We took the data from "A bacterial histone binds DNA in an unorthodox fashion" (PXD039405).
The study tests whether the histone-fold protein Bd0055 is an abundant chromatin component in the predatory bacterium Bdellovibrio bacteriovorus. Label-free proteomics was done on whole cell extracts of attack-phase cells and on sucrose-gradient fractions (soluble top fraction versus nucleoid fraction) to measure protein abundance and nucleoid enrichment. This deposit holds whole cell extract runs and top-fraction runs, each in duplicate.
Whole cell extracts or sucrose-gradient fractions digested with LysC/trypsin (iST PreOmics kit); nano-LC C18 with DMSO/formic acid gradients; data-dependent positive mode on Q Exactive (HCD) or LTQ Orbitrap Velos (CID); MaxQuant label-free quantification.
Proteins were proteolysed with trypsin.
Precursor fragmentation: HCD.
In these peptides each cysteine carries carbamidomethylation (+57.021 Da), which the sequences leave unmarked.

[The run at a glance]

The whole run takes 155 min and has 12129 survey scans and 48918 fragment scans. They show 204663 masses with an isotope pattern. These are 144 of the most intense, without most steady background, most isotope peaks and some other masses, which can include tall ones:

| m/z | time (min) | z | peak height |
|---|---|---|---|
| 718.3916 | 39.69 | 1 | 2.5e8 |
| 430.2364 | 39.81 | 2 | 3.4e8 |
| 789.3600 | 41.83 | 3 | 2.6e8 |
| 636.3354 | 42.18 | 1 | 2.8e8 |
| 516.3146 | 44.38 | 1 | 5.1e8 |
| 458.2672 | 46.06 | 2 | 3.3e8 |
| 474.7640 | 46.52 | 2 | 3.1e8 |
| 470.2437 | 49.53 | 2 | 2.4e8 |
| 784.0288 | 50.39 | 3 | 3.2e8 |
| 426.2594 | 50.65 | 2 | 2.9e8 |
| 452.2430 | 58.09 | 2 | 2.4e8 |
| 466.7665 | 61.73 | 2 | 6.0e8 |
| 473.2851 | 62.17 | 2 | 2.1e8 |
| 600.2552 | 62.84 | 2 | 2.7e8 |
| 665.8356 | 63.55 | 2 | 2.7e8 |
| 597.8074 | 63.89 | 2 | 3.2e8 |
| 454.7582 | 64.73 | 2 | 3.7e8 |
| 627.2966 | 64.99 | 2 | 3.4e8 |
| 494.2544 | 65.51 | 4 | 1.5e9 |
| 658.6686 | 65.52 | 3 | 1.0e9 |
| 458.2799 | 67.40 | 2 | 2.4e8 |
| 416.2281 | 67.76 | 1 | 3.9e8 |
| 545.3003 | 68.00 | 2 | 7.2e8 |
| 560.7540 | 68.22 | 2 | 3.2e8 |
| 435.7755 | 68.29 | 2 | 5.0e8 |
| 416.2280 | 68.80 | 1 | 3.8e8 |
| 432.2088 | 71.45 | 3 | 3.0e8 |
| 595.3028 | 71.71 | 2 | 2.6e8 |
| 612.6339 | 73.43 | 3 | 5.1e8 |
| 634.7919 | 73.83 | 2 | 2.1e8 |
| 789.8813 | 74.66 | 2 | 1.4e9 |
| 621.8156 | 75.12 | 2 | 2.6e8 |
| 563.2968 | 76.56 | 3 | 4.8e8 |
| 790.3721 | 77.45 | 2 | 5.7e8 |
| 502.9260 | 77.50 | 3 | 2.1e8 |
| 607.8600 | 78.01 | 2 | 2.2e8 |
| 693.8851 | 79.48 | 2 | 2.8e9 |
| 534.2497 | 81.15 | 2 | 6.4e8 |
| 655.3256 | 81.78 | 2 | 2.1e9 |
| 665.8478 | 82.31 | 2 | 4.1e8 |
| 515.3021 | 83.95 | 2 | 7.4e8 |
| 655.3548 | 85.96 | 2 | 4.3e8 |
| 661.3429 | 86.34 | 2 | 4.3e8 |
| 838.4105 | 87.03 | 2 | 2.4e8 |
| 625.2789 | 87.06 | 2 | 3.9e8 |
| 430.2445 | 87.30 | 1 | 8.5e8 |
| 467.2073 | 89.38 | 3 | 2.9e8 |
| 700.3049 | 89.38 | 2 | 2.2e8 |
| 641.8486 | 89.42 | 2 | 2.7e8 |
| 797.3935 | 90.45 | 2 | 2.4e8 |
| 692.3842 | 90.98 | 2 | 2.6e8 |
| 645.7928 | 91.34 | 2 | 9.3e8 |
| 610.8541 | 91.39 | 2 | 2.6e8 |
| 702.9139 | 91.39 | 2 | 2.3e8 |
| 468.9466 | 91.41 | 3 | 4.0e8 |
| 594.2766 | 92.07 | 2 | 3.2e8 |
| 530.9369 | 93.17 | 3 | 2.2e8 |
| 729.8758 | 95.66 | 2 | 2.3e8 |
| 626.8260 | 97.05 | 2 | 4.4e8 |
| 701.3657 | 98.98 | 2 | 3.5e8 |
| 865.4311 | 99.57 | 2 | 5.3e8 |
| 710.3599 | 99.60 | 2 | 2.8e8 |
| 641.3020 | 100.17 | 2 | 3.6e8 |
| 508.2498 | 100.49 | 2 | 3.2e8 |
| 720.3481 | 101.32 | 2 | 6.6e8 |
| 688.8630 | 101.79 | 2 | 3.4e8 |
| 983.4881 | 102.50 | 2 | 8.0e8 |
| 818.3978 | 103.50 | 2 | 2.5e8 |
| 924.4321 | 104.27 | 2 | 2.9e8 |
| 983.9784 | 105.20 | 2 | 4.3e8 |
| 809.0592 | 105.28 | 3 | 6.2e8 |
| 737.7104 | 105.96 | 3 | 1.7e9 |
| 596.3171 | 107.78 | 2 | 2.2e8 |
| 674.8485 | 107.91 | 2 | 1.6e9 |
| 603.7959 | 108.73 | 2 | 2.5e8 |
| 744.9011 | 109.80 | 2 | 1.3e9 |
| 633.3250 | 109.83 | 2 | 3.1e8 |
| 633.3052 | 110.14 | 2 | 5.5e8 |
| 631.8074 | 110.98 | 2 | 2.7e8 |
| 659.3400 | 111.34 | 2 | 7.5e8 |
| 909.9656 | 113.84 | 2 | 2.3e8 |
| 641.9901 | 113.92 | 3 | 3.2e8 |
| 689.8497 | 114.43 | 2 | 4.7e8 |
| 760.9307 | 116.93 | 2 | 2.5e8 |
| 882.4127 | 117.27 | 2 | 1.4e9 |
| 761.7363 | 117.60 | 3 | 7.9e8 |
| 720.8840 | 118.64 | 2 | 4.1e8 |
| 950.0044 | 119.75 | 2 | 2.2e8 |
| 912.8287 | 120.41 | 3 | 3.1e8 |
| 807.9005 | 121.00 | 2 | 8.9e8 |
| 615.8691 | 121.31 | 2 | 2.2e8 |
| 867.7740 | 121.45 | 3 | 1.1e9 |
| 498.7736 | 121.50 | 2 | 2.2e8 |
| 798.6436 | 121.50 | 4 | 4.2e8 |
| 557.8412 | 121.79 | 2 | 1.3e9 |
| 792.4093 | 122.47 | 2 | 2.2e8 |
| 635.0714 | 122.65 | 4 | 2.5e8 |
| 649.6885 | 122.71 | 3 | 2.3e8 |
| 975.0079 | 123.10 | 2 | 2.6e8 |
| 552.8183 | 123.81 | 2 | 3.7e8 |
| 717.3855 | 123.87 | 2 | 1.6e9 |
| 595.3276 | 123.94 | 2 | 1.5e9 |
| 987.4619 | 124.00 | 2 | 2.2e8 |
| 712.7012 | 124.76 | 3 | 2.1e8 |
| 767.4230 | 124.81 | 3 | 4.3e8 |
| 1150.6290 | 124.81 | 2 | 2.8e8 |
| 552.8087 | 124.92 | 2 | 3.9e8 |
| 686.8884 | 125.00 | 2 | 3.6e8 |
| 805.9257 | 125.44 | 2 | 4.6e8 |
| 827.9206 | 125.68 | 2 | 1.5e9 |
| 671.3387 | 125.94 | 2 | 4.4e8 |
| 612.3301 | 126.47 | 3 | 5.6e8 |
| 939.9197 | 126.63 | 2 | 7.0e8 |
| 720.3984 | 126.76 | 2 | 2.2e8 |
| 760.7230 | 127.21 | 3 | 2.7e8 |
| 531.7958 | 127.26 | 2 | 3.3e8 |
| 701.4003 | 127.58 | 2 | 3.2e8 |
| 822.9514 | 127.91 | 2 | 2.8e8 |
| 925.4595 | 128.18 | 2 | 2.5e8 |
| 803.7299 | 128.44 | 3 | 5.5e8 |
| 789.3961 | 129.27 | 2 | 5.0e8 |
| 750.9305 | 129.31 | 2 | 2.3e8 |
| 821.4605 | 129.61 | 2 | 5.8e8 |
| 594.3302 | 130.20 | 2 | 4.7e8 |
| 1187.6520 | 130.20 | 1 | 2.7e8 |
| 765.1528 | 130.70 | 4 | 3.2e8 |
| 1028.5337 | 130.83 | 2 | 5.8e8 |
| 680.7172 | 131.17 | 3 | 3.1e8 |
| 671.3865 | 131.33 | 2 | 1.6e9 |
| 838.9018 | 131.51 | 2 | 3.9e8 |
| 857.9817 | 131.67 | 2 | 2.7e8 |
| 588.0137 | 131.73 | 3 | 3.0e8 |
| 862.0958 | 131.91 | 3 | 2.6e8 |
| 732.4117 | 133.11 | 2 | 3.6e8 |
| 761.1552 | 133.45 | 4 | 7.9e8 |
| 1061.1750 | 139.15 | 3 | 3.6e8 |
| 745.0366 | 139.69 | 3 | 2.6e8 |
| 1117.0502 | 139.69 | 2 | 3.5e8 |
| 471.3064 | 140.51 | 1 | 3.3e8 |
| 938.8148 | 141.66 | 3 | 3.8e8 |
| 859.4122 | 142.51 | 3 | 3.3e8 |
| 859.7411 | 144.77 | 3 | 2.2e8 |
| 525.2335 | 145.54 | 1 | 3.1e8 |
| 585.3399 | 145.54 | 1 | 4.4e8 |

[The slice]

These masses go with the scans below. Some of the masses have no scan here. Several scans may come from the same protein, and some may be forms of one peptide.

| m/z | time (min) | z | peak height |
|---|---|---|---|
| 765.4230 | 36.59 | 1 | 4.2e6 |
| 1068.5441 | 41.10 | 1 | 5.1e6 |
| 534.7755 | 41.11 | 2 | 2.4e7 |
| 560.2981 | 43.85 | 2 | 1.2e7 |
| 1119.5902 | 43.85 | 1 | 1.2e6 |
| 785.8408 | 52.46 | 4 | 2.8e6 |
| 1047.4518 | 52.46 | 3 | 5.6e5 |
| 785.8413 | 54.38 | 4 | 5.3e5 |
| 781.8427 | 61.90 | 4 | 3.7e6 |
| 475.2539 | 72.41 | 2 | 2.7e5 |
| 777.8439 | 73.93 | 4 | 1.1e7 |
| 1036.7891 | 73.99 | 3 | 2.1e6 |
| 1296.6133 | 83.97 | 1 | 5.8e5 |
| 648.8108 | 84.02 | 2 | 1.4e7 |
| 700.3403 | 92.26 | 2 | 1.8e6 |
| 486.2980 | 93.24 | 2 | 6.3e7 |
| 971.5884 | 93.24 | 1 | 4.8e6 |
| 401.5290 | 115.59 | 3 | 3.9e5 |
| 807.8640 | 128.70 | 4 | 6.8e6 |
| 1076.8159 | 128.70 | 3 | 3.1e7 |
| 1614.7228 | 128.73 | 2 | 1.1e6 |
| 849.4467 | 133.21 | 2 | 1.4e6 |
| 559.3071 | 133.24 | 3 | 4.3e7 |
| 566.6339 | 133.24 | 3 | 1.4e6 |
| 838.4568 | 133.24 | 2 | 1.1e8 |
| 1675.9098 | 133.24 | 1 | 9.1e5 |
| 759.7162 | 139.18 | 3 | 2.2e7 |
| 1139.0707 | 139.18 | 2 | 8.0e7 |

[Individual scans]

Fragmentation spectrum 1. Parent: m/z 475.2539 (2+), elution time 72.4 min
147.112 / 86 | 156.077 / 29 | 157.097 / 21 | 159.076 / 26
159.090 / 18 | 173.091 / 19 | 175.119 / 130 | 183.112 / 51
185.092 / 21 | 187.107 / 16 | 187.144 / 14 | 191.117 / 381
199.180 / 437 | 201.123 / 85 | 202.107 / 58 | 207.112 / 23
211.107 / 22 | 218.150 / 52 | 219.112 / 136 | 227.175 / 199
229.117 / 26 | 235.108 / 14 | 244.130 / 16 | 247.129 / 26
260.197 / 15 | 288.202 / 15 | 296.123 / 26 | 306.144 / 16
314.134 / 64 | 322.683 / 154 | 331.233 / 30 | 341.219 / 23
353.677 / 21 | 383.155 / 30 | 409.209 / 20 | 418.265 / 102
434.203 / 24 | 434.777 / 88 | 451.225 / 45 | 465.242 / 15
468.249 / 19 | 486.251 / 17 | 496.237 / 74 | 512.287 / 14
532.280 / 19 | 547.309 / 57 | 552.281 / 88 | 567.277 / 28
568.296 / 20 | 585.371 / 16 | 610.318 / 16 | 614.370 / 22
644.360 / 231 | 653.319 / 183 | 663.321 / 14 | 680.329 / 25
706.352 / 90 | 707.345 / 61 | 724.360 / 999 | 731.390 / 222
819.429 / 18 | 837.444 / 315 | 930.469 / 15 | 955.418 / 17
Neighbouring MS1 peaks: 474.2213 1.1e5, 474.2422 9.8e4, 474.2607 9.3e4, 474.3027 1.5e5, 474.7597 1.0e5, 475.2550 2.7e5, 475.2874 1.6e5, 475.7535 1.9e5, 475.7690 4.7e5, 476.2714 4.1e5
Fragment annotation: 147.112: y(1), 218.150: y(2), 331.233: y(3), 418.265: y(4), 547.309: y(5), 644.360: y(6), 322.683: y(6)^2, 731.390: y(7), 219.112: b(2), 306.144: b(3), 201.123: y(2)-NH3, 191.117: a(2), 296.123: int SPE-H2O, 314.134: int SPE
Proposed sequence: AFSPESLAK (prob. 99%)
Source protein: Restriction endonuclease type I HsdR N-terminal domain-containing protein (Bd2673, Q6MJU5)

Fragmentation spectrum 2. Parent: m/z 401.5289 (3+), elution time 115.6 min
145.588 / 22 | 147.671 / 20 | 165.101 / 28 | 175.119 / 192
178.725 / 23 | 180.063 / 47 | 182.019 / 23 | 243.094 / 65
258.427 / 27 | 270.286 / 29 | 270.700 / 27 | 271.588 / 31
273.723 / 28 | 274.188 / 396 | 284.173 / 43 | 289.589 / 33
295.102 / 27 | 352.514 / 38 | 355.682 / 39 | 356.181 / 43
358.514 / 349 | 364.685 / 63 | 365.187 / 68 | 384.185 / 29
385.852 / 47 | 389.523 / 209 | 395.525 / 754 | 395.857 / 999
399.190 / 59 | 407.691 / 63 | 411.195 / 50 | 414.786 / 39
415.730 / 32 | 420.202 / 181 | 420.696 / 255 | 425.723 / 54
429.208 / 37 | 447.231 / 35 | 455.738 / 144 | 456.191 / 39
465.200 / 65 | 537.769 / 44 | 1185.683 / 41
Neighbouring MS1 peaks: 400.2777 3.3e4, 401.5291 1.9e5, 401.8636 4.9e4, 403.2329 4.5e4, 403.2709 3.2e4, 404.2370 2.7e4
Fragment annotation: 175.119: y(1), 274.188: y(2), 355.682: y(6)^2, 399.190: y(7)^2, 455.738: y(8)^2, 358.514: y(9)^3, 395.525: precursor-H2O^3, 395.857: precursor-NH3^3
Proposed sequence: EYLSLIGDVR plus a calcium ion in place of two protons (+37.947 Da), site not determined (prob. 90%)
Source protein: Restriction endonuclease type I HsdR N-terminal domain-containing protein (Bd2673, Q6MJU5)

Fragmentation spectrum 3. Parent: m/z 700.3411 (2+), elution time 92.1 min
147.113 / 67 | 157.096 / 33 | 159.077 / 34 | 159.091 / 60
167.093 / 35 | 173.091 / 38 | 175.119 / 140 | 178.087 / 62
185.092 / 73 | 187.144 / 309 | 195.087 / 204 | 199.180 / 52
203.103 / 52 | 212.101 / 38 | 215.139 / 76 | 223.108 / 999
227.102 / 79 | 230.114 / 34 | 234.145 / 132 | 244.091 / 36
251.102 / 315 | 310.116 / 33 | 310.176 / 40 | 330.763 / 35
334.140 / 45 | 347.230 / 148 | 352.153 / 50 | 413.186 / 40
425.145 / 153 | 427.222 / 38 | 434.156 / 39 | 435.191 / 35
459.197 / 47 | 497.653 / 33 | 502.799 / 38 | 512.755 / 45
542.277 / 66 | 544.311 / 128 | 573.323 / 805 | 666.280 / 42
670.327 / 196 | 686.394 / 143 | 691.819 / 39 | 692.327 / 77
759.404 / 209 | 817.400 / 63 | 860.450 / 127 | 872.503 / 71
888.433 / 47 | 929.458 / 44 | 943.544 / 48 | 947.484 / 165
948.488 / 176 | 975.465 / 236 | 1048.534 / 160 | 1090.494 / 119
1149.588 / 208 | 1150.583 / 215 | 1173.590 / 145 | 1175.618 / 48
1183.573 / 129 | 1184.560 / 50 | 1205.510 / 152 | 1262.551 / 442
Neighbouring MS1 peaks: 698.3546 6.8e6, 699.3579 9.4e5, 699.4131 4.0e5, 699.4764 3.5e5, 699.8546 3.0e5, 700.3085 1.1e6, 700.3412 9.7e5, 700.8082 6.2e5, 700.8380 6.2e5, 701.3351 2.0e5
Fragment annotation: 147.113: y(1), 234.145: y(2), 347.230: y(3), 573.323: y(5), 759.404: y(6), 860.450: y(7), 947.484: y(8), 1048.534: y(9), 1149.588: y(10), 251.102: b(2), 352.153: b(3), 334.140: b(3)-H2O, 435.191: b(4)-H2O, 223.108: a(2), 691.819: precursor-NH3^2, 185.092: int TT-H2O, 203.103: int TT, 227.102: int PE, 427.222: int PELS, 159.091: W immonium, 948.488: y(8) 13C, 1150.583: y(10) 13C
Proposed sequence: SYTTSTWPELSK (prob. 99%)
Source protein: Restriction endonuclease type I HsdR N-terminal domain-containing protein (Bd2673, Q6MJU5)

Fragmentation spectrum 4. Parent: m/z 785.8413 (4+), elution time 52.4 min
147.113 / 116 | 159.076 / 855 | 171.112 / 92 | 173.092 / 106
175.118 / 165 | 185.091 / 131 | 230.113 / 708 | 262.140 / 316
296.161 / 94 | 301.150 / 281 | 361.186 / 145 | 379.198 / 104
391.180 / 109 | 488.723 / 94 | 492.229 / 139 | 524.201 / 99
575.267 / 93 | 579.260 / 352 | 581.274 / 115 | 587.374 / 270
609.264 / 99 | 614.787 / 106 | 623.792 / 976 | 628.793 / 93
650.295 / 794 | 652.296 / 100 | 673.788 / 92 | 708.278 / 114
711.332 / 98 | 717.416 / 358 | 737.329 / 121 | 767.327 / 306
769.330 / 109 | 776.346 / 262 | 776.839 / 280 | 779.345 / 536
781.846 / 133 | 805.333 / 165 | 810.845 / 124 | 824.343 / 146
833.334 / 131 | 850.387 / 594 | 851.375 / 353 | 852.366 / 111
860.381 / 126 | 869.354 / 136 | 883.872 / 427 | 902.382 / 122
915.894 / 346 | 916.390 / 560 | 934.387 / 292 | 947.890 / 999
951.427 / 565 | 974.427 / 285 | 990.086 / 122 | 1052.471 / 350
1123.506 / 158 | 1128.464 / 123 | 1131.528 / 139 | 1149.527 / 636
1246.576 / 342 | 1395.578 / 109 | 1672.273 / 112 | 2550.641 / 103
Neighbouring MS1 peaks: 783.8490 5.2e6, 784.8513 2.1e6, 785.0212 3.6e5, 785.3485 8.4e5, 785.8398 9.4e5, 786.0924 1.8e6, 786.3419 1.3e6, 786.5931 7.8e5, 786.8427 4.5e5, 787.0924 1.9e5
Fragment annotation: 147.113: y(1), 262.140: y(2), 391.180: y(3), 492.229: y(4), 579.260: y(5), 650.295: y(6), 779.345: y(7), 850.387: y(8), 951.427: y(9), 1052.471: y(10), 1149.527: y(11), 575.267: y(11)^2, 1246.576: y(12), 623.792: y(12)^2, 159.076: b(2), 230.113: b(3), 301.150: b(4), 767.327: b(8), 824.343: b(9), 1123.506: b(12), 947.890: b(18)^2, 934.387: y(9)-NH3, 1131.528: y(11)-H2O, 614.787: y(12)-H2O^2, 171.112: int AV, 173.092: int TA, 296.161: int PPT
Proposed sequence: SAAAVDDHGPTTPHM[+15.9949]DM[+15.9949]QPPTTAEASTEDK (prob. 99%)
Source protein: Restriction endonuclease type I HsdR N-terminal domain-containing protein (Bd2673, Q6MJU5)

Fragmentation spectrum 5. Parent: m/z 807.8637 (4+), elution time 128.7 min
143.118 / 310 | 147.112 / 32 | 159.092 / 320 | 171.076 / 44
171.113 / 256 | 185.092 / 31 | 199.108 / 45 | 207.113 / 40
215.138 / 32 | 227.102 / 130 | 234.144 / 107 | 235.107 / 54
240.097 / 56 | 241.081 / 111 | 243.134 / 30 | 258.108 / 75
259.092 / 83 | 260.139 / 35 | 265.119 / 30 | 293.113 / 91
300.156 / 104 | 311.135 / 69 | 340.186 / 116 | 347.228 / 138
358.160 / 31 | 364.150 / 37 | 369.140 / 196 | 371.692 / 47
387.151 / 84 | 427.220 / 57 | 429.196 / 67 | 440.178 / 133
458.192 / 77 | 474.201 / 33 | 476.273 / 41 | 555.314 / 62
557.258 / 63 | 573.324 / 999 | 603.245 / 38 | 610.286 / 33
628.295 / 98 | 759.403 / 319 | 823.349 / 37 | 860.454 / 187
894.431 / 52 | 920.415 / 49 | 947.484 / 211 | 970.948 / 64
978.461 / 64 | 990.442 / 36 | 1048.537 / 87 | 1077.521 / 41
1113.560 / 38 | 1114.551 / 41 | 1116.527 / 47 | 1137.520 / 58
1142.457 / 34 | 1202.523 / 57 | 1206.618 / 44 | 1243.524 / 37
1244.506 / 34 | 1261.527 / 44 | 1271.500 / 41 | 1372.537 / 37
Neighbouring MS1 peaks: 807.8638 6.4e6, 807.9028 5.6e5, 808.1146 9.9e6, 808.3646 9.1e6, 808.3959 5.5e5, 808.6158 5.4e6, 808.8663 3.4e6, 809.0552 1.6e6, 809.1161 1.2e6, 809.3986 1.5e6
Relative to scan 3, the neutral mass is about 1828.76 Da heavier. The peaks in common include scan 3's y(1), y(2), y(3), y(5), y(6), y(7), y(8) and y(9).
Fragment annotation: 147.112: y(1), 234.144: y(2), 347.228: y(3), 476.273: y(4), 573.324: y(5), 759.403: y(6), 860.454: y(7), 947.484: y(8), 1048.537: y(9), 171.113: b(2), 300.156: b(3), 429.196: b(4), 557.258: b(5), 628.295: b(6), 555.314: y(5)-H2O, 371.692: y(6)-NH3^2, 610.286: b(6)-H2O, 143.118: a(2), 199.108: int PE-CO, 207.113: int AY-CO, 215.138: int EL-CO, 227.102: int PE, 235.107: int AY, 240.097: int EQ-H2O, 241.081: int EE-H2O, 243.134: int EL, 258.108: int EQ, 259.092: int EE, 265.119: int YT, 293.113: int YE, 340.186: int PEL, 358.160: int VEE, 364.150: int AYE, 369.140: int EEQ-H2O, 387.151: int EEQ, 427.220: int PELS, 440.178: int YEF, 458.192: int EEQA, 159.092: W immonium
Proposed sequence: AVEEQAYEFFDFHESSYTTSTWPELSK (prob. 99%)
Source protein: Restriction endonuclease type I HsdR N-terminal domain-containing protein (Bd2673, Q6MJU5)

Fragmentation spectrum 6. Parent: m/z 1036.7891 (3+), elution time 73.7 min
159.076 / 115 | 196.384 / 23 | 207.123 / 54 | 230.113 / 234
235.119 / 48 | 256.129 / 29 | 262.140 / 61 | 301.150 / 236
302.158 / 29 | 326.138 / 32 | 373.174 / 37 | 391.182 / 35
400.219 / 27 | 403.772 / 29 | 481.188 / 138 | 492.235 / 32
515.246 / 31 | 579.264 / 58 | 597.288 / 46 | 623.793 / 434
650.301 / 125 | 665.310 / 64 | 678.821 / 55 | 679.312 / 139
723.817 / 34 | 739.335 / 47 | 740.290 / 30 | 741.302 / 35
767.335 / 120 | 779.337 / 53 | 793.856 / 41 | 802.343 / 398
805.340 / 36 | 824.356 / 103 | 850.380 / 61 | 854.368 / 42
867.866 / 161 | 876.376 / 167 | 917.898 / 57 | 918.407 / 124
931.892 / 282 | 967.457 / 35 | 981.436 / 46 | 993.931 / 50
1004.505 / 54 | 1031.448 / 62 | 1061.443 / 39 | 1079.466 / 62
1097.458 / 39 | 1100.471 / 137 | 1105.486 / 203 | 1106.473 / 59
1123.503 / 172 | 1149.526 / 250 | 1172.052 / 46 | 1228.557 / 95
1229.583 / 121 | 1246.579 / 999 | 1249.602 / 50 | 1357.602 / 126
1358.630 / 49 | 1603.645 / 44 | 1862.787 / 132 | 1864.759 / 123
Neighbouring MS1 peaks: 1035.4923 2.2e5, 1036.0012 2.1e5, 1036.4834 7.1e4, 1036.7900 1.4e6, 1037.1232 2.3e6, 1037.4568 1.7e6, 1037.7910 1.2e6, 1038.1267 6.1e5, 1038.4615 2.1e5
Against scan 4, the neutral mass is about 31.99 Da lighter. Shared peaks include that scan's y(4), y(5), y(6), y(7), y(8), y(11), y(12) and y(12)^2. Shifted by that mass, divided by the ion's charge: that scan's b(18)^2 to 931.892.
Fragment annotation: 262.140: y(2), 391.182: y(3), 492.235: y(4), 579.264: y(5), 650.301: y(6), 779.337: y(7), 850.380: y(8), 1149.526: y(11), 1246.579: y(12), 623.793: y(12)^2, 876.376: y(16)^2, 159.076: b(2), 230.113: b(3), 301.150: b(4), 400.219: b(5), 515.246: b(6), 767.335: b(8), 824.356: b(9), 1123.503: b(12), 1357.602: b(14), 679.312: b(14)^2, 802.343: b(16)^2, 867.866: b(17)^2, 1862.787: b(18), 931.892: b(18)^2, 1079.466: b(21)^2, 373.174: y(3)-H2O, 1228.557: y(12)-H2O, 678.821: y(13)-H2O^2, 1105.486: b(12)-H2O, 739.335: a(8), 207.123: int PH-CO, 235.119: int PH, 256.129: int GPT, 481.188: int PHMD, 597.288: int PPTTAE, 665.310: int PTTPHM, 740.290: int PHMDMQ
Proposed sequence: SAAAVDDHGPTTPHMDMQPPTTAEASTEDK (prob. 99%)
Source protein: Restriction endonuclease type I HsdR N-terminal domain-containing protein (Bd2673, Q6MJU5)

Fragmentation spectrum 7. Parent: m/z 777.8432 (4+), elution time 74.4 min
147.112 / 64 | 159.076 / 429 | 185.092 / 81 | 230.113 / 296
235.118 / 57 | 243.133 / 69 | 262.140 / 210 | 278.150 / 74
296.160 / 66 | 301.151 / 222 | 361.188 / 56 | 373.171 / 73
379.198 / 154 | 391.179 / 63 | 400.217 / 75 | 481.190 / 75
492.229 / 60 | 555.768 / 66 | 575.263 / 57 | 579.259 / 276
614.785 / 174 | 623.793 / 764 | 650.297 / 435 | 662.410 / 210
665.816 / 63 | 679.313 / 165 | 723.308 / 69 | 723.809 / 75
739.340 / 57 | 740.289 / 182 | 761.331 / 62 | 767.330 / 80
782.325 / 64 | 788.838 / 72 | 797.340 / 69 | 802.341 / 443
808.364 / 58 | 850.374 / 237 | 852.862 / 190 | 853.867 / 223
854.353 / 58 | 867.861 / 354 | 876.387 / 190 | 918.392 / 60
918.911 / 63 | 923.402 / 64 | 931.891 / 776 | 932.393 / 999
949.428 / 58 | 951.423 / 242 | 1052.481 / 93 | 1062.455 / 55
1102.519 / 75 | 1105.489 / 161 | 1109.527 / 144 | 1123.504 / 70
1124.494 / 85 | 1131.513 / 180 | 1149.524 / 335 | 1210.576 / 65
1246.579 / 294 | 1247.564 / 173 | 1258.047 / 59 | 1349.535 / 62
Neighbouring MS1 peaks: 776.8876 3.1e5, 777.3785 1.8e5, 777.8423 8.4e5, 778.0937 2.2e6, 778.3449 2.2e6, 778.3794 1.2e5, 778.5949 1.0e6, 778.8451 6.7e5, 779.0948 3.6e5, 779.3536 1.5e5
Same neutral mass as scan 6, in a different charge state. The peaks in common include scan 6's y(3), y(4), y(5), y(6), y(8), y(11), y(12) and y(12)^2.
Fragment annotation: 147.112: y(1), 262.140: y(2), 391.179: y(3), 492.229: y(4), 579.259: y(5), 650.297: y(6), 850.374: y(8), 951.423: y(9), 1052.481: y(10), 1149.524: y(11), 575.263: y(11)^2, 1246.579: y(12), 623.793: y(12)^2, 159.076: b(2), 230.113: b(3), 301.151: b(4), 400.217: b(5), 767.330: b(8), 1123.504: b(12), 679.313: b(14)^2, 802.341: b(16)^2, 867.861: b(17)^2, 931.891: b(18)^2, 373.171: y(3)-H2O, 761.331: y(7)-H2O, 1131.513: y(11)-H2O, 614.785: y(12)-H2O^2, 1105.489: b(12)-H2O, 739.340: a(8), 235.118: int PH, 278.150: int PPT-H2O, 296.160: int PPT, 740.289: int PHMDMQ, 932.393: b(18)^2 13C
Proposed sequence: SAAAVDDHGPTTPHMDMQPPTTAEASTEDK (prob. 99%)
Source protein: Restriction endonuclease type I HsdR N-terminal domain-containing protein (Bd2673, Q6MJU5)

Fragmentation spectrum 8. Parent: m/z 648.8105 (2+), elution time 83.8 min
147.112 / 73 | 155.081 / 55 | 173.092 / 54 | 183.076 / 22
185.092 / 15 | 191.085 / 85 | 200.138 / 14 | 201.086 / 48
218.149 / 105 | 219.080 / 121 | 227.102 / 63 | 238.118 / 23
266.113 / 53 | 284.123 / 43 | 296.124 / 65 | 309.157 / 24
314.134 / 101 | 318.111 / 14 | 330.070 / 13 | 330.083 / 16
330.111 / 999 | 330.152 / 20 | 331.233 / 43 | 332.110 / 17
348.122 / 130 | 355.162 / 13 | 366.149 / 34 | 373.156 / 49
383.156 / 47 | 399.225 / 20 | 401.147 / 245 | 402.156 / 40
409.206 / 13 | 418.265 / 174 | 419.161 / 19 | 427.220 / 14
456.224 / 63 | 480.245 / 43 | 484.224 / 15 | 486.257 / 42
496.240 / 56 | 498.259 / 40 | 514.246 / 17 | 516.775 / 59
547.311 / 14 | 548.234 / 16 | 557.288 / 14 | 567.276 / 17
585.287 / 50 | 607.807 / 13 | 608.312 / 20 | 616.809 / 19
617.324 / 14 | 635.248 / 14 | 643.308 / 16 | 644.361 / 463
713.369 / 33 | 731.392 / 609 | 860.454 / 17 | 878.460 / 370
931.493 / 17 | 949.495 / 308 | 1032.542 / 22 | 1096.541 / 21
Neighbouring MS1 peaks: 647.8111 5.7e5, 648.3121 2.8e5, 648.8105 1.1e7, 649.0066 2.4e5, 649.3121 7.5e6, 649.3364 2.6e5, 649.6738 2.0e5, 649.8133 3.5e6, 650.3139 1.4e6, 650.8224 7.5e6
Relative to scan 1, the neutral mass is about 347.11 Da heavier. Recurring here: that scan's y(1), y(2), y(3), y(4), y(5), y(6) and y(7).
Fragment annotation: 147.112: y(1), 218.149: y(2), 331.233: y(3), 418.265: y(4), 547.311: y(5), 644.361: y(6), 731.392: y(7), 878.460: y(8), 949.495: y(9), 1096.541: y(10), 201.086: b(2), 348.122: b(3), 419.161: b(4), 200.138: y(2)-H2O, 860.454: y(8)-H2O, 931.493: y(9)-H2O, 1032.542: y(10)-CH4SO, 183.076: b(2)-H2O, 284.123: b(3)-CH4SO, 330.111: b(3)-H2O, 355.162: b(4)-CH4SO, 401.147: b(4)-H2O, 635.248: b(6)-H2O, 173.092: a(2), 616.809: precursor-CH4SO^2, 185.092: int SP, 191.085: int AM[+15.9949]-CO, 219.080: int AM[+15.9949], 227.102: int PE, 296.124: int SPE-H2O, 314.134: int SPE, 366.149: int M[+15.9949]AF, 427.220: int PESL
Proposed sequence: EAM[+15.9949]AFSPESLAK (prob. 99%)
Source protein: Restriction endonuclease type I HsdR N-terminal domain-containing protein (Bd2673, Q6MJU5)

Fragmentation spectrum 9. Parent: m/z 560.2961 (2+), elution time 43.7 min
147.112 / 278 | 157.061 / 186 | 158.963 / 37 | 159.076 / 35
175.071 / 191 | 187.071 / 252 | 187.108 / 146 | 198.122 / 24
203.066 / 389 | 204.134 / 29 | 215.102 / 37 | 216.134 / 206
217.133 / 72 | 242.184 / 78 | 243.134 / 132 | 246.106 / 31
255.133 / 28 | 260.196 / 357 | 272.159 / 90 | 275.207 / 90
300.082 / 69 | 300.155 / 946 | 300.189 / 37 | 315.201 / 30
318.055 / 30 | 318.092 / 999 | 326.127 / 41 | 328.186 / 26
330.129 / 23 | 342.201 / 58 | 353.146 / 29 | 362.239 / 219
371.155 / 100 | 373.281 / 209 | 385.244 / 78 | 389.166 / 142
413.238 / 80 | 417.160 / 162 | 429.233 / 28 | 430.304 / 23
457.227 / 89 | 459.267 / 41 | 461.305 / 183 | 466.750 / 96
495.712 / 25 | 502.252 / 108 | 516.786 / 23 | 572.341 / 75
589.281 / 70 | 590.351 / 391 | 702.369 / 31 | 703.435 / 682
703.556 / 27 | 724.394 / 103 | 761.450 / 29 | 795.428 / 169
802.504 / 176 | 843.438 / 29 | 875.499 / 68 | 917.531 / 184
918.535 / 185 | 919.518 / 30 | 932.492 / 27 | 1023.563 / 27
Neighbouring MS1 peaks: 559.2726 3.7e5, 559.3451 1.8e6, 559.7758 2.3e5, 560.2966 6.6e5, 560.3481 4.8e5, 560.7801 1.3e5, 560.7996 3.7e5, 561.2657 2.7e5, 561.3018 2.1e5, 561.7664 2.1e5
Fragment annotation: 147.112: y(1), 275.207: y(2), 362.239: y(3), 461.305: y(4), 590.351: y(5), 703.435: y(6), 802.504: y(7), 917.531: y(8), 459.267: y(8)^2, 516.786: y(9)^2, 203.066: b(2), 318.092: b(3), 417.160: b(4), 572.341: y(5)-H2O, 300.082: b(3)-H2O, 175.071: a(2), 389.166: a(4), 187.108: int VS, 198.122: int SK-H2O, 215.102: int DV, 216.134: int SK, 243.134: int IE, 315.201: int VSK, 328.186: int DVI, 330.129: int DDV, 342.201: int VIE, 429.233: int IEVS, 457.227: int DVIE, 918.535: y(8) 13C
Proposed sequence: SDDVIEVSKK (prob. 99%)
Source protein: Restriction endonuclease type I HsdR N-terminal domain-containing protein (Bd2673, Q6MJU5)

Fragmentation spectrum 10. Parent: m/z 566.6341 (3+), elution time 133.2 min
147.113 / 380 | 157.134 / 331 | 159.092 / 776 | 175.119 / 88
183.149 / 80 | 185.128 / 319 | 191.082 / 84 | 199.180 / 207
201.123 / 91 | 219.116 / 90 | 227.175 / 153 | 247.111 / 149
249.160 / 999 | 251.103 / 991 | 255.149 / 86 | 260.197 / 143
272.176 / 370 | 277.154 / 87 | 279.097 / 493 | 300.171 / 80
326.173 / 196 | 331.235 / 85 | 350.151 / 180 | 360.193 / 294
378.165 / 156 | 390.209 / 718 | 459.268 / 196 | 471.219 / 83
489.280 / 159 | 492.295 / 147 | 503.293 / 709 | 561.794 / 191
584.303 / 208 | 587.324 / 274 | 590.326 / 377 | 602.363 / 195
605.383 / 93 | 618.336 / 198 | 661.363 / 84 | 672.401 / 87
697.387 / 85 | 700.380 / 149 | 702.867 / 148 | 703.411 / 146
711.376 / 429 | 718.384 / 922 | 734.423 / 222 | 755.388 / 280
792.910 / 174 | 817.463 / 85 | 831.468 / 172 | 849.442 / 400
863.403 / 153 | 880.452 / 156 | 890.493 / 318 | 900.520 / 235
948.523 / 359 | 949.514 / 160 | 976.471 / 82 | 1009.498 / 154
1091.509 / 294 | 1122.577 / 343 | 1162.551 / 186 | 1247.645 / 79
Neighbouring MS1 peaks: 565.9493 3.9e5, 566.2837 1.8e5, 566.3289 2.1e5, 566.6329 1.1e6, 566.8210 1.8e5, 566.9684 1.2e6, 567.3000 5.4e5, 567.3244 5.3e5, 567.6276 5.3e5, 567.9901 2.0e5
Fragment annotation: 147.113: y(1), 260.197: y(2), 331.235: y(3), 1009.498: y(9), 1122.577: y(10), 561.794: y(10)^2, 618.336: y(11)^2, 711.376: y(12)^2, 792.910: y(13)^2, 277.154: b(2), 702.867: y(12)-NH3^2, 249.160: a(2), 159.092: W immonium
Proposed sequence: LYWLLEQGLNDAIK with a sodium ion in place of a proton (+21.982 Da) (unlocalised) (prob. 90%)
Source protein: Restriction endonuclease type I HsdR N-terminal domain-containing protein (Bd2673, Q6MJU5)

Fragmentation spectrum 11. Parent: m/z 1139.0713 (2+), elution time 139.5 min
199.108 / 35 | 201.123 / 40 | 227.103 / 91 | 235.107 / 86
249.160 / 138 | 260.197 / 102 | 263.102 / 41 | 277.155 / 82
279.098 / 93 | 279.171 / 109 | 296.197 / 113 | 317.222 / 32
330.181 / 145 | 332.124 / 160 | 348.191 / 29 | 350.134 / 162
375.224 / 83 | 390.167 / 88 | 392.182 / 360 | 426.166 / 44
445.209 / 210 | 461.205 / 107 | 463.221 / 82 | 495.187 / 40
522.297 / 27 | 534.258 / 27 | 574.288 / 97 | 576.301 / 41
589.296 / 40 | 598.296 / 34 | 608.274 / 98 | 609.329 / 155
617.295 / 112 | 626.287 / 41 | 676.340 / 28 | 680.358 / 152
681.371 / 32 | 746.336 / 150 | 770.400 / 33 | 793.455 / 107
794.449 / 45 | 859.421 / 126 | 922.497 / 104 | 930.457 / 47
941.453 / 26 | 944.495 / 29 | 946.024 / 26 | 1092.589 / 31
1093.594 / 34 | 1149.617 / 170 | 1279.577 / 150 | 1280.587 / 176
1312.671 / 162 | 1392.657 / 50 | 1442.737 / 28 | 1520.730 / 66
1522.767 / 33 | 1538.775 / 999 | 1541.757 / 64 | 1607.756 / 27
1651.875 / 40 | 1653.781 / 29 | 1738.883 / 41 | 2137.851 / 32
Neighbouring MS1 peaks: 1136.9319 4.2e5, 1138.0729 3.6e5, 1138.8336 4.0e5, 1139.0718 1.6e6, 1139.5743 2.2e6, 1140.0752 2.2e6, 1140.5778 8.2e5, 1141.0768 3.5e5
Fragment annotation: 260.197: y(2), 375.224: y(3), 522.297: y(4), 609.329: y(5), 680.358: y(6), 793.455: y(7), 922.497: y(8), 1092.589: y(10), 1149.617: y(11), 1312.671: y(12), 1538.775: y(14), 1651.875: y(15), 1738.883: y(16), 277.155: b(2), 392.182: b(3), 626.287: b(5), 608.274: b(5)-H2O, 249.160: a(2), 199.108: int PE-CO, 201.123: int SL, 227.103: int PE, 235.107: int FS, 263.102: int DF, 279.098: int YD, 330.181: int FSL-H2O, 332.124: int DFS-H2O, 348.191: int FSL, 350.134: int DFS, 390.167: int PEY, 426.166: int YDF, 463.221: int DFSL, 617.295: int PEYGGI, 1093.594: y(10) 13C
Proposed sequence: LYDFSLPEYGGIEIASFDLK (prob. 99%)
Source protein: Restriction endonuclease type I HsdR N-terminal domain-containing protein (Bd2673, Q6MJU5)

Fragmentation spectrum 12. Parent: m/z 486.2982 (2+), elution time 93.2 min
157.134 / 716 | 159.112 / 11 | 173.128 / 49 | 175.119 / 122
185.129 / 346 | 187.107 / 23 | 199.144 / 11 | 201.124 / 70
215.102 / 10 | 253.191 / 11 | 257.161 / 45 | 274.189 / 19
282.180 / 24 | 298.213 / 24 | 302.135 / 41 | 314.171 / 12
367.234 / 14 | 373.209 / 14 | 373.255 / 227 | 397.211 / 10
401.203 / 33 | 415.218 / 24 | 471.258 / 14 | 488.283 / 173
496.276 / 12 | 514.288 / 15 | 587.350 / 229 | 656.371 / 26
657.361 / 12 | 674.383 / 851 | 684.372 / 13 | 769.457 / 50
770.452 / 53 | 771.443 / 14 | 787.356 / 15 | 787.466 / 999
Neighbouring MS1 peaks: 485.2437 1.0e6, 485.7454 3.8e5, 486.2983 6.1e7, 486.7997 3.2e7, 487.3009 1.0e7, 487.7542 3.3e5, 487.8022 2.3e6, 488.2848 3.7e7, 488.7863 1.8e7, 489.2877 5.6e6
Fragment annotation: 175.119: y(1), 274.189: y(2), 373.255: y(3), 488.283: y(4), 587.350: y(5), 674.383: y(6), 787.466: y(7), 185.129: b(2), 298.213: b(3), 257.161: y(2)-NH3, 471.258: y(4)-NH3, 656.371: y(6)-H2O, 657.361: y(6)-NH3, 769.457: y(7)-H2O, 367.234: b(4)-H2O, 157.134: a(2), 159.112: int SV-CO, 173.128: int LS-CO, 187.107: int SV, 199.144: int VV, 201.124: int LS, 215.102: int VD, 302.135: int SVD, 314.171: int VDV, 401.203: int SVDV, 415.218: int LSVD
Proposed sequence: AILSVDVVR (prob. 99%)
Source protein: Restriction endonuclease type I HsdR N-terminal domain-containing protein (Bd2673, Q6MJU5)

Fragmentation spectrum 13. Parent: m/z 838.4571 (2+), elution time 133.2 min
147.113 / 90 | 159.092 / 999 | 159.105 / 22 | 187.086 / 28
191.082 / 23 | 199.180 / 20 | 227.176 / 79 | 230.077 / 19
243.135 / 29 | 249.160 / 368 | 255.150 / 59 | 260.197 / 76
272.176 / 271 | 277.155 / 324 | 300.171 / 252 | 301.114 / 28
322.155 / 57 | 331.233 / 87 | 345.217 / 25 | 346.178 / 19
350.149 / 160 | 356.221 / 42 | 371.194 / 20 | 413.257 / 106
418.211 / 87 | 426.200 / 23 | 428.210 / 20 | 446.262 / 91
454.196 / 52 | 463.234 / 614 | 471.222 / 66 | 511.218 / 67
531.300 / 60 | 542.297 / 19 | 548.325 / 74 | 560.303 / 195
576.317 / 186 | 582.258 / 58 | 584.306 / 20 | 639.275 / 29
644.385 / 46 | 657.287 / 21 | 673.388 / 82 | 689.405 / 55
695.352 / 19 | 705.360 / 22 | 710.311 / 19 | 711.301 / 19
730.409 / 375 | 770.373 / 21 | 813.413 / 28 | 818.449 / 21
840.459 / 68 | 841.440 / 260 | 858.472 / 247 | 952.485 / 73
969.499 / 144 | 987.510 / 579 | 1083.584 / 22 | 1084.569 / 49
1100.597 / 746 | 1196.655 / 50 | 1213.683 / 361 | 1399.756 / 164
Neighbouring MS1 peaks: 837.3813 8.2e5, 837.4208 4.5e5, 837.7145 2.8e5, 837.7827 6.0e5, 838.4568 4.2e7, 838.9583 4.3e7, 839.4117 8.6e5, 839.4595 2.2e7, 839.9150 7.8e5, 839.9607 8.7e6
Compared with scan 10, the neutral mass is about 21.98 Da lighter. Shared peaks include scan 10's b(2), y(1), y(2) and y(3). Shifted by that mass: scan 10's y(9) to 987.510, y(10) to 1100.597.
Fragment annotation: 147.113: y(1), 260.197: y(2), 331.233: y(3), 446.262: y(4), 560.303: y(5), 673.388: y(6), 730.409: y(7), 858.472: y(8), 987.510: y(9), 1100.597: y(10), 1213.683: y(11), 1399.756: y(12), 277.155: b(2), 463.234: b(3), 576.317: b(4), 689.405: b(5), 818.449: b(6), 542.297: y(5)-H2O, 840.459: y(8)-H2O, 841.440: y(8)-NH3, 969.499: y(9)-H2O, 1196.655: y(11)-NH3, 249.160: a(2), 548.325: a(4), 199.180: int LL-CO, 227.176: int LL, 230.077: int ND, 243.135: int LE, 272.176: int WL-CO, 300.171: int WL, 301.114: int NDA, 322.155: int YW-CO, 350.149: int YW, 371.194: int LEQ, 413.257: int WLL, 159.092: W immonium
Proposed sequence: LYWLLEQGLNDAIK (prob. 99%)
Source protein: Restriction endonuclease type I HsdR N-terminal domain-containing protein (Bd2673, Q6MJU5)

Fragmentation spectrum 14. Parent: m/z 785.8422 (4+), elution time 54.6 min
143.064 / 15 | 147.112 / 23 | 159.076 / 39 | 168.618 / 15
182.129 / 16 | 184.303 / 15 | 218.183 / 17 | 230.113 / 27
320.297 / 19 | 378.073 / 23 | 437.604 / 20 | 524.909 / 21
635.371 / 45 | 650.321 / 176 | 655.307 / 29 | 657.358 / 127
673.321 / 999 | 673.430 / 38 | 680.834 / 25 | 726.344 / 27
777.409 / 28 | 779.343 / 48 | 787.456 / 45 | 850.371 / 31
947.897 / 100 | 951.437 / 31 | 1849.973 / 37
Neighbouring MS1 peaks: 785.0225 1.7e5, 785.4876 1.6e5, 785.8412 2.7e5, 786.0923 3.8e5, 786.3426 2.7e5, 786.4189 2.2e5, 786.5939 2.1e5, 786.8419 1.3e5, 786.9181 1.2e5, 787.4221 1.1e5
Same precursor as scan 4, but 2 min later. The peaks in common include scan 4's b(2), b(3), b(18)^2, y(1), y(7), y(8) and y(9).
Fragment annotation: 147.112: y(1), 779.343: y(7), 850.371: y(8), 951.437: y(9), 159.076: b(2), 230.113: b(3), 947.897: b(18)^2
Proposed sequence: SAAAVDDHGPTTPHM[+15.9949]DM[+15.9949]QPPTTAEASTEDK (prob. 60%)
Source protein: Restriction endonuclease type I HsdR N-terminal domain-containing protein (Bd2673, Q6MJU5), if the peptide is right

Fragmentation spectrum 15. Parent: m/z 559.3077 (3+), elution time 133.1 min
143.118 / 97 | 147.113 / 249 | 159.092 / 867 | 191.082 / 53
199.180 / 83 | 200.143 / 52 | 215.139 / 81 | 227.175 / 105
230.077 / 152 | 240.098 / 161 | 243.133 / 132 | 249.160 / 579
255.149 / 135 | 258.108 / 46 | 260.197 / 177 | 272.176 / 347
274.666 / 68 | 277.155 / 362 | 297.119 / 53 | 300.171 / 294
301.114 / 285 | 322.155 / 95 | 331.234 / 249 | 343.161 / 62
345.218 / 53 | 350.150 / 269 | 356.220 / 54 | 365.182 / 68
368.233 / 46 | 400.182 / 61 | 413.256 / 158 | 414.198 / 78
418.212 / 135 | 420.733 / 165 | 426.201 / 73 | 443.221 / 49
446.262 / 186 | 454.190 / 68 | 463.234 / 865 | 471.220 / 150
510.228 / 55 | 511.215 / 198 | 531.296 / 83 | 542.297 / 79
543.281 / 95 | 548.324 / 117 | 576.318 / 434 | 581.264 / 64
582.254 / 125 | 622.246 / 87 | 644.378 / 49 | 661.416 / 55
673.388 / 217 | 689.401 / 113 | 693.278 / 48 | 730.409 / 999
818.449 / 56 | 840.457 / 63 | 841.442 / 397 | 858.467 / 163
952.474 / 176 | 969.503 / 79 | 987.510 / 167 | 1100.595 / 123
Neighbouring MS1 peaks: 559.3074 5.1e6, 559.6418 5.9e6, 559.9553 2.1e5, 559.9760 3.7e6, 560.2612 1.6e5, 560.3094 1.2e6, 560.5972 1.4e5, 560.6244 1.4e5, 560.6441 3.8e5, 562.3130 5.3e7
Same neutral mass as scan 13, in a different charge state and at about the same time. Shared peaks include that scan's y(2), y(3), y(4), y(6), y(7), y(8), y(9) and y(10).
Fragment annotation: 147.113: y(1), 260.197: y(2), 331.234: y(3), 446.262: y(4), 673.388: y(6), 730.409: y(7), 858.467: y(8), 987.510: y(9), 1100.595: y(10), 277.155: b(2), 463.234: b(3), 576.318: b(4), 689.401: b(5), 818.449: b(6), 542.297: y(5)-H2O, 543.281: y(5)-NH3, 840.457: y(8)-H2O, 841.442: y(8)-NH3, 420.733: y(8)-H2O^2, 969.503: y(9)-H2O, 249.160: a(2), 548.324: a(4), 199.180: int LL-CO, 215.139: int LE-CO, 227.175: int LL, 230.077: int ND, 240.098: int EQ-H2O, 243.133: int LE, 258.108: int EQ, 272.176: int WL-CO, 300.171: int WL, 301.114: int NDA, 322.155: int YW-CO, 343.161: int LND, 350.150: int YW, 356.220: int LLE, 400.182: int GLND, 413.256: int WLL, 414.198: int LNDA, 159.092: W immonium
Proposed sequence: LYWLLEQGLNDAIK (prob. 99%)
Source protein: Restriction endonuclease type I HsdR N-terminal domain-containing protein (Bd2673, Q6MJU5)

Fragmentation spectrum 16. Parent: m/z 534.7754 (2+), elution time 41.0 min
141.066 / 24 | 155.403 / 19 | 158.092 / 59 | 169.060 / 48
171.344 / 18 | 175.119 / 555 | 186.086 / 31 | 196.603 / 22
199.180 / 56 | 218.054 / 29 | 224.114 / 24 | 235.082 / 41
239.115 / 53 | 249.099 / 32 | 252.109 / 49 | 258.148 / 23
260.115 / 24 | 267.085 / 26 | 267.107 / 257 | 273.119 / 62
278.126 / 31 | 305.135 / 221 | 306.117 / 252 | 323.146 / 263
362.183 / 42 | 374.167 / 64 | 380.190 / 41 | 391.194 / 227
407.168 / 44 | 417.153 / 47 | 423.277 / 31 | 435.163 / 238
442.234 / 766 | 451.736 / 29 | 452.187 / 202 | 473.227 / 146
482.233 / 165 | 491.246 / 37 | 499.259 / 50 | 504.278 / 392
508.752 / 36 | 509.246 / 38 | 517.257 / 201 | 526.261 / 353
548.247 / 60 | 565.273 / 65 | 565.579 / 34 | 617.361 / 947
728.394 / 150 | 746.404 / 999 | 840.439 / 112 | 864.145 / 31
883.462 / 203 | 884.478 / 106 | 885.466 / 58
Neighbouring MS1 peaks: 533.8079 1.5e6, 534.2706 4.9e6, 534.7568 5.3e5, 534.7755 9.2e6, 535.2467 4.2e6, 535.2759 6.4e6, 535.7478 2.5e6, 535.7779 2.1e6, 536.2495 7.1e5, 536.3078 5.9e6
Fragment annotation: 175.119: y(1), 391.194: y(3), 504.278: y(4), 617.361: y(5), 746.404: y(6), 883.462: y(7), 442.234: y(7)^2, 499.259: y(8)^2, 186.086: b(2), 323.146: b(3), 452.187: b(4), 565.273: b(5), 273.119: y(2)-NH3, 374.167: y(3)-NH3, 728.394: y(6)-H2O, 169.060: b(2)-NH3, 305.135: b(3)-H2O, 306.117: b(3)-NH3, 435.163: b(4)-NH3, 548.247: b(5)-NH3, 158.092: a(2), 526.261: precursor-NH3^2, 224.114: int NH-CO, 239.115: int HE-CO, 249.099: int HE-H2O, 252.109: int NH, 267.107: int HE, 362.183: int HEI-H2O, 380.190: int HEI
Proposed sequence: ANHEILTDR (prob. 99%)
Source protein: Restriction endonuclease type I HsdR N-terminal domain-containing protein (Bd2673, Q6MJU5)

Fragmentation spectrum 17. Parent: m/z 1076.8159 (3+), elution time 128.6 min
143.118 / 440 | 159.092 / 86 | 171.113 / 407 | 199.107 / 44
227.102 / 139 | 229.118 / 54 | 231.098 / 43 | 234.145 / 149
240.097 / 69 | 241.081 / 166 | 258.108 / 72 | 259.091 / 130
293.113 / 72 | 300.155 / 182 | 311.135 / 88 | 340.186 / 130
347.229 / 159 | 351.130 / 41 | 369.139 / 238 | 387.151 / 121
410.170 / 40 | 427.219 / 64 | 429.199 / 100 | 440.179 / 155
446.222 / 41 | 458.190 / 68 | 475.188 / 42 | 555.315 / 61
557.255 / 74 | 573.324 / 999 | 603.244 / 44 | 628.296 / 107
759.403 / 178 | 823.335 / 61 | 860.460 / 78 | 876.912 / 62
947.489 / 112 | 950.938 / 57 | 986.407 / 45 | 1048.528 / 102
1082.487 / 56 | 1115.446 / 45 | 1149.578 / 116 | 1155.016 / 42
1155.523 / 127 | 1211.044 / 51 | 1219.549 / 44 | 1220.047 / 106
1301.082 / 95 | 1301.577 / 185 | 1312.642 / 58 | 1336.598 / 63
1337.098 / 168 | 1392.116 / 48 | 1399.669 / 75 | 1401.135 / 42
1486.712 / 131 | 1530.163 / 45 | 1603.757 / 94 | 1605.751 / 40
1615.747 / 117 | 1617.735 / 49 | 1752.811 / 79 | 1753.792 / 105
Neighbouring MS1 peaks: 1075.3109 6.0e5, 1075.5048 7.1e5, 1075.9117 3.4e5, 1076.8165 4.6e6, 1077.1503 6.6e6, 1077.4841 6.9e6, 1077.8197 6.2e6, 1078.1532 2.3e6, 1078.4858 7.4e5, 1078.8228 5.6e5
The same neutral mass as scan 5, at another charge and at about the same time. Shared peaks include scan 5's b(6), y(2), y(3), y(5), y(6), y(7), y(8) and y(9).
Fragment annotation: 234.145: y(2), 347.229: y(3), 573.324: y(5), 759.403: y(6), 860.460: y(7), 947.489: y(8), 1048.528: y(9), 1149.578: y(10), 1312.642: y(11), 1399.669: y(12), 1486.712: y(13), 1615.747: y(14), 1752.811: y(15), 876.912: y(15)^2, 1155.016: y(19)^2, 1219.549: y(20)^2, 1301.082: y(21)^2, 1336.598: y(22)^2, 171.113: b(2), 300.155: b(3), 429.199: b(4), 557.255: b(5), 628.296: b(6), 555.315: y(5)-H2O, 1211.044: y(20)-NH3^2, 1392.116: y(23)-NH3^2, 143.118: a(2), 199.107: int PE-CO, 227.102: int PE, 229.118: int VE, 231.098: int EE-CO, 240.097: int EQ-H2O, 241.081: int EE-H2O, 258.108: int EQ, 259.091: int EE, 293.113: int YE, 340.186: int PEL, 369.139: int EEQ-H2O, 387.151: int EEQ, 410.170: int FFD, 427.219: int PELS, 440.179: int YEF, 458.190: int EEQA, 159.092: W immonium, 1220.047: y(20)^2 13C, 1301.577: y(21)^2 13C, 1337.098: y(22)^2 13C
Proposed sequence: AVEEQAYEFFDFHESSYTTSTWPELSK (prob. 99%)
Source protein: Restriction endonuclease type I HsdR N-terminal domain-containing protein (Bd2673, Q6MJU5)

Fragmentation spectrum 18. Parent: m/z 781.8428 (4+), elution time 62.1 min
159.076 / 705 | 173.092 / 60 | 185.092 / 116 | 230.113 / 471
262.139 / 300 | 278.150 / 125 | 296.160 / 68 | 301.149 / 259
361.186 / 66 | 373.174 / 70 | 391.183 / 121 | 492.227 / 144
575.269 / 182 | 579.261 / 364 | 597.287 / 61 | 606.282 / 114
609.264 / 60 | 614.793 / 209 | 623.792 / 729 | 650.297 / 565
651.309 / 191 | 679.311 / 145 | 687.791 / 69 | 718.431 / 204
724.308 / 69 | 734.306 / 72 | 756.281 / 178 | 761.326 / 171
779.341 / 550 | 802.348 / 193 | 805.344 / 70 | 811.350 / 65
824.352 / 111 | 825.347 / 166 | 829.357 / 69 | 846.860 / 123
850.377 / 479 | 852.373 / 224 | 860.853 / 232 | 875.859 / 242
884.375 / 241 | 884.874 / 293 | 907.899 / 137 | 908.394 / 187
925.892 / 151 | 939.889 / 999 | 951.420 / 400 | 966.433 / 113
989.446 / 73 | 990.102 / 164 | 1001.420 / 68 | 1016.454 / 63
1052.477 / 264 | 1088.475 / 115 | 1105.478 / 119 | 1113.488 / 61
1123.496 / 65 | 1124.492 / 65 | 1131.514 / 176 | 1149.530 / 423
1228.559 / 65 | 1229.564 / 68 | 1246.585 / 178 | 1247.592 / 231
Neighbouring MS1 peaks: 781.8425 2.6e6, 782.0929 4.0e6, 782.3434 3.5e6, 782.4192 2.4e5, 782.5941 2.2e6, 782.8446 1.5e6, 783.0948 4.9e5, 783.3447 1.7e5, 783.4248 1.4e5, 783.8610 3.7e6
Against scan 4, the neutral mass is about 15.99 Da lighter. Shared peaks include scan 4's y(7), y(8), y(9), y(10), y(11), y(11)^2, y(12) and y(12)^2. Moved by the same mass, divided by the ion's charge: scan 4's b(18)^2 to 939.889.
Fragment annotation: 262.139: y(2), 391.183: y(3), 492.227: y(4), 579.261: y(5), 650.297: y(6), 779.341: y(7), 850.377: y(8), 951.420: y(9), 1052.477: y(10), 1149.530: y(11), 575.269: y(11)^2, 1246.585: y(12), 623.792: y(12)^2, 761.326: y(14)^2, 884.375: y(16)^2, 1001.420: y(18)^2, 989.446: y(28)^3, 159.076: b(2), 230.113: b(3), 301.149: b(4), 824.352: b(9), 1123.496: b(12), 679.311: b(14)^2, 802.348: b(16)^2, 875.859: b(17)^2, 939.889: b(18)^2, 373.174: y(3)-H2O, 1131.514: y(11)-H2O, 1228.559: y(12)-H2O, 1229.564: y(12)-NH3, 614.793: y(12)-H2O^2, 852.373: y(16)-CH4SO^2, 1105.478: b(12)-H2O, 173.092: int TA, 278.150: int PPT-H2O, 296.160: int PPT, 597.287: int PPTTAE, 756.281: int PHMDM[+15.9949]Q, 884.874: y(16)^2 13C, 1124.492: b(12) 13C, 1247.592: y(12) 13C
Proposed sequence: SAAAVDDHGPTTPHMDM[+15.9949]QPPTTAEASTEDK (prob. 60%); else SAAAVDDHGPTTPHM[+15.9949]DMQPPTTAEASTEDK (prob. 40%)
Localization is not certain.
Source protein: Restriction endonuclease type I HsdR N-terminal domain-containing protein (Bd2673, Q6MJU5)

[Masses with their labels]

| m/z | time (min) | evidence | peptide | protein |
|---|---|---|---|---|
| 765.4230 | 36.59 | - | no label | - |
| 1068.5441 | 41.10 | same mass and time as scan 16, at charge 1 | ANHEILTDR | Restriction endonuclease type I HsdR N-terminal domain-containing protein (Q6MJU5) |
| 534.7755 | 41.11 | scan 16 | ANHEILTDR | Restriction endonuclease type I HsdR N-terminal domain-containing protein (Q6MJU5) |
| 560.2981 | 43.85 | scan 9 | SDDVIEVSKK | Restriction endonuclease type I HsdR N-terminal domain-containing protein (Q6MJU5) |
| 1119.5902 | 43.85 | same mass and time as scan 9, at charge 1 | SDDVIEVSKK | Restriction endonuclease type I HsdR N-terminal domain-containing protein (Q6MJU5) |
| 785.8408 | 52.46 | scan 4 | SAAAVDDHGPTTPHM[+15.9949]DM[+15.9949]QPPTTAEASTEDK | Restriction endonuclease type I HsdR N-terminal domain-containing protein (Q6MJU5) |
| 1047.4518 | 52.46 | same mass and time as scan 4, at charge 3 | SAAAVDDHGPTTPHM[+15.9949]DM[+15.9949]QPPTTAEASTEDK | Restriction endonuclease type I HsdR N-terminal domain-containing protein (Q6MJU5) |
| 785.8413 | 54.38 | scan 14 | SAAAVDDHGPTTPHM[+15.9949]DM[+15.9949]QPPTTAEASTEDK (uncertain) | Restriction endonuclease type I HsdR N-terminal domain-containing protein (Q6MJU5), if the peptide is right |
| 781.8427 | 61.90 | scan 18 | SAAAVDDHGPTTPHMDM[+15.9949]QPPTTAEASTEDK (site uncertain) | Restriction endonuclease type I HsdR N-terminal domain-containing protein (Q6MJU5) |
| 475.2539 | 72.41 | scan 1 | AFSPESLAK | Restriction endonuclease type I HsdR N-terminal domain-containing protein (Q6MJU5) |
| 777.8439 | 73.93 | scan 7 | SAAAVDDHGPTTPHMDMQPPTTAEASTEDK | Restriction endonuclease type I HsdR N-terminal domain-containing protein (Q6MJU5) |
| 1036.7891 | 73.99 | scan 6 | SAAAVDDHGPTTPHMDMQPPTTAEASTEDK | Restriction endonuclease type I HsdR N-terminal domain-containing protein (Q6MJU5) |
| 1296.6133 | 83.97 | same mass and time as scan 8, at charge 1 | EAM[+15.9949]AFSPESLAK | Restriction endonuclease type I HsdR N-terminal domain-containing protein (Q6MJU5) |
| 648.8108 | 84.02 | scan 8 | EAM[+15.9949]AFSPESLAK | Restriction endonuclease type I HsdR N-terminal domain-containing protein (Q6MJU5) |
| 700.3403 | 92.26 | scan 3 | SYTTSTWPELSK | Restriction endonuclease type I HsdR N-terminal domain-containing protein (Q6MJU5) |
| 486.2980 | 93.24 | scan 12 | AILSVDVVR | Restriction endonuclease type I HsdR N-terminal domain-containing protein (Q6MJU5) |
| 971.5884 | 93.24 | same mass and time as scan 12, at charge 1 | AILSVDVVR | Restriction endonuclease type I HsdR N-terminal domain-containing protein (Q6MJU5) |
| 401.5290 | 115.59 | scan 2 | EYLSLIGDVR + a calcium ion in place of two protons (+37.947 Da) (site open) | Restriction endonuclease type I HsdR N-terminal domain-containing protein (Q6MJU5) |
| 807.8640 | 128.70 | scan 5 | AVEEQAYEFFDFHESSYTTSTWPELSK | Restriction endonuclease type I HsdR N-terminal domain-containing protein (Q6MJU5) |
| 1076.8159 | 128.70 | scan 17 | AVEEQAYEFFDFHESSYTTSTWPELSK | Restriction endonuclease type I HsdR N-terminal domain-containing protein (Q6MJU5) |
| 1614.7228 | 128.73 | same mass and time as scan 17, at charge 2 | AVEEQAYEFFDFHESSYTTSTWPELSK | Restriction endonuclease type I HsdR N-terminal domain-containing protein (Q6MJU5) |
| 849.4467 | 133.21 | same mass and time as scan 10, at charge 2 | LYWLLEQGLNDAIK with a sodium ion in place of a proton (+21.982 Da); the site is not settled | Restriction endonuclease type I HsdR N-terminal domain-containing protein (Q6MJU5) |
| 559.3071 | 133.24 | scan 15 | LYWLLEQGLNDAIK | Restriction endonuclease type I HsdR N-terminal domain-containing protein (Q6MJU5) |
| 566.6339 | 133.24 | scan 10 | LYWLLEQGLNDAIK with a sodium ion in place of a proton (+21.982 Da) (unlocalised) | Restriction endonuclease type I HsdR N-terminal domain-containing protein (Q6MJU5) |
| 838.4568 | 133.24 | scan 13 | LYWLLEQGLNDAIK | Restriction endonuclease type I HsdR N-terminal domain-containing protein (Q6MJU5) |
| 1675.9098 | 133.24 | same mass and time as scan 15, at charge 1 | LYWLLEQGLNDAIK | Restriction endonuclease type I HsdR N-terminal domain-containing protein (Q6MJU5) |
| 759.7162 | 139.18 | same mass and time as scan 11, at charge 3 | LYDFSLPEYGGIEIASFDLK | Restriction endonuclease type I HsdR N-terminal domain-containing protein (Q6MJU5) |
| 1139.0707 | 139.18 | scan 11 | LYDFSLPEYGGIEIASFDLK | Restriction endonuclease type I HsdR N-terminal domain-containing protein (Q6MJU5) |

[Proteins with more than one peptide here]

- Scans 1, 2, 3, 4, 5, 6, 7, 8, 9, 10, 11, 12, 13, 15, 16, 17 and 18: 11 peptides of Restriction endonuclease type I HsdR N-terminal domain-containing protein (Bd2673, Q6MJU5). These scans cover residues 109-118, 130-207, 221-243 and 273-302 of its 305 residues. Scan 14 may belong here too.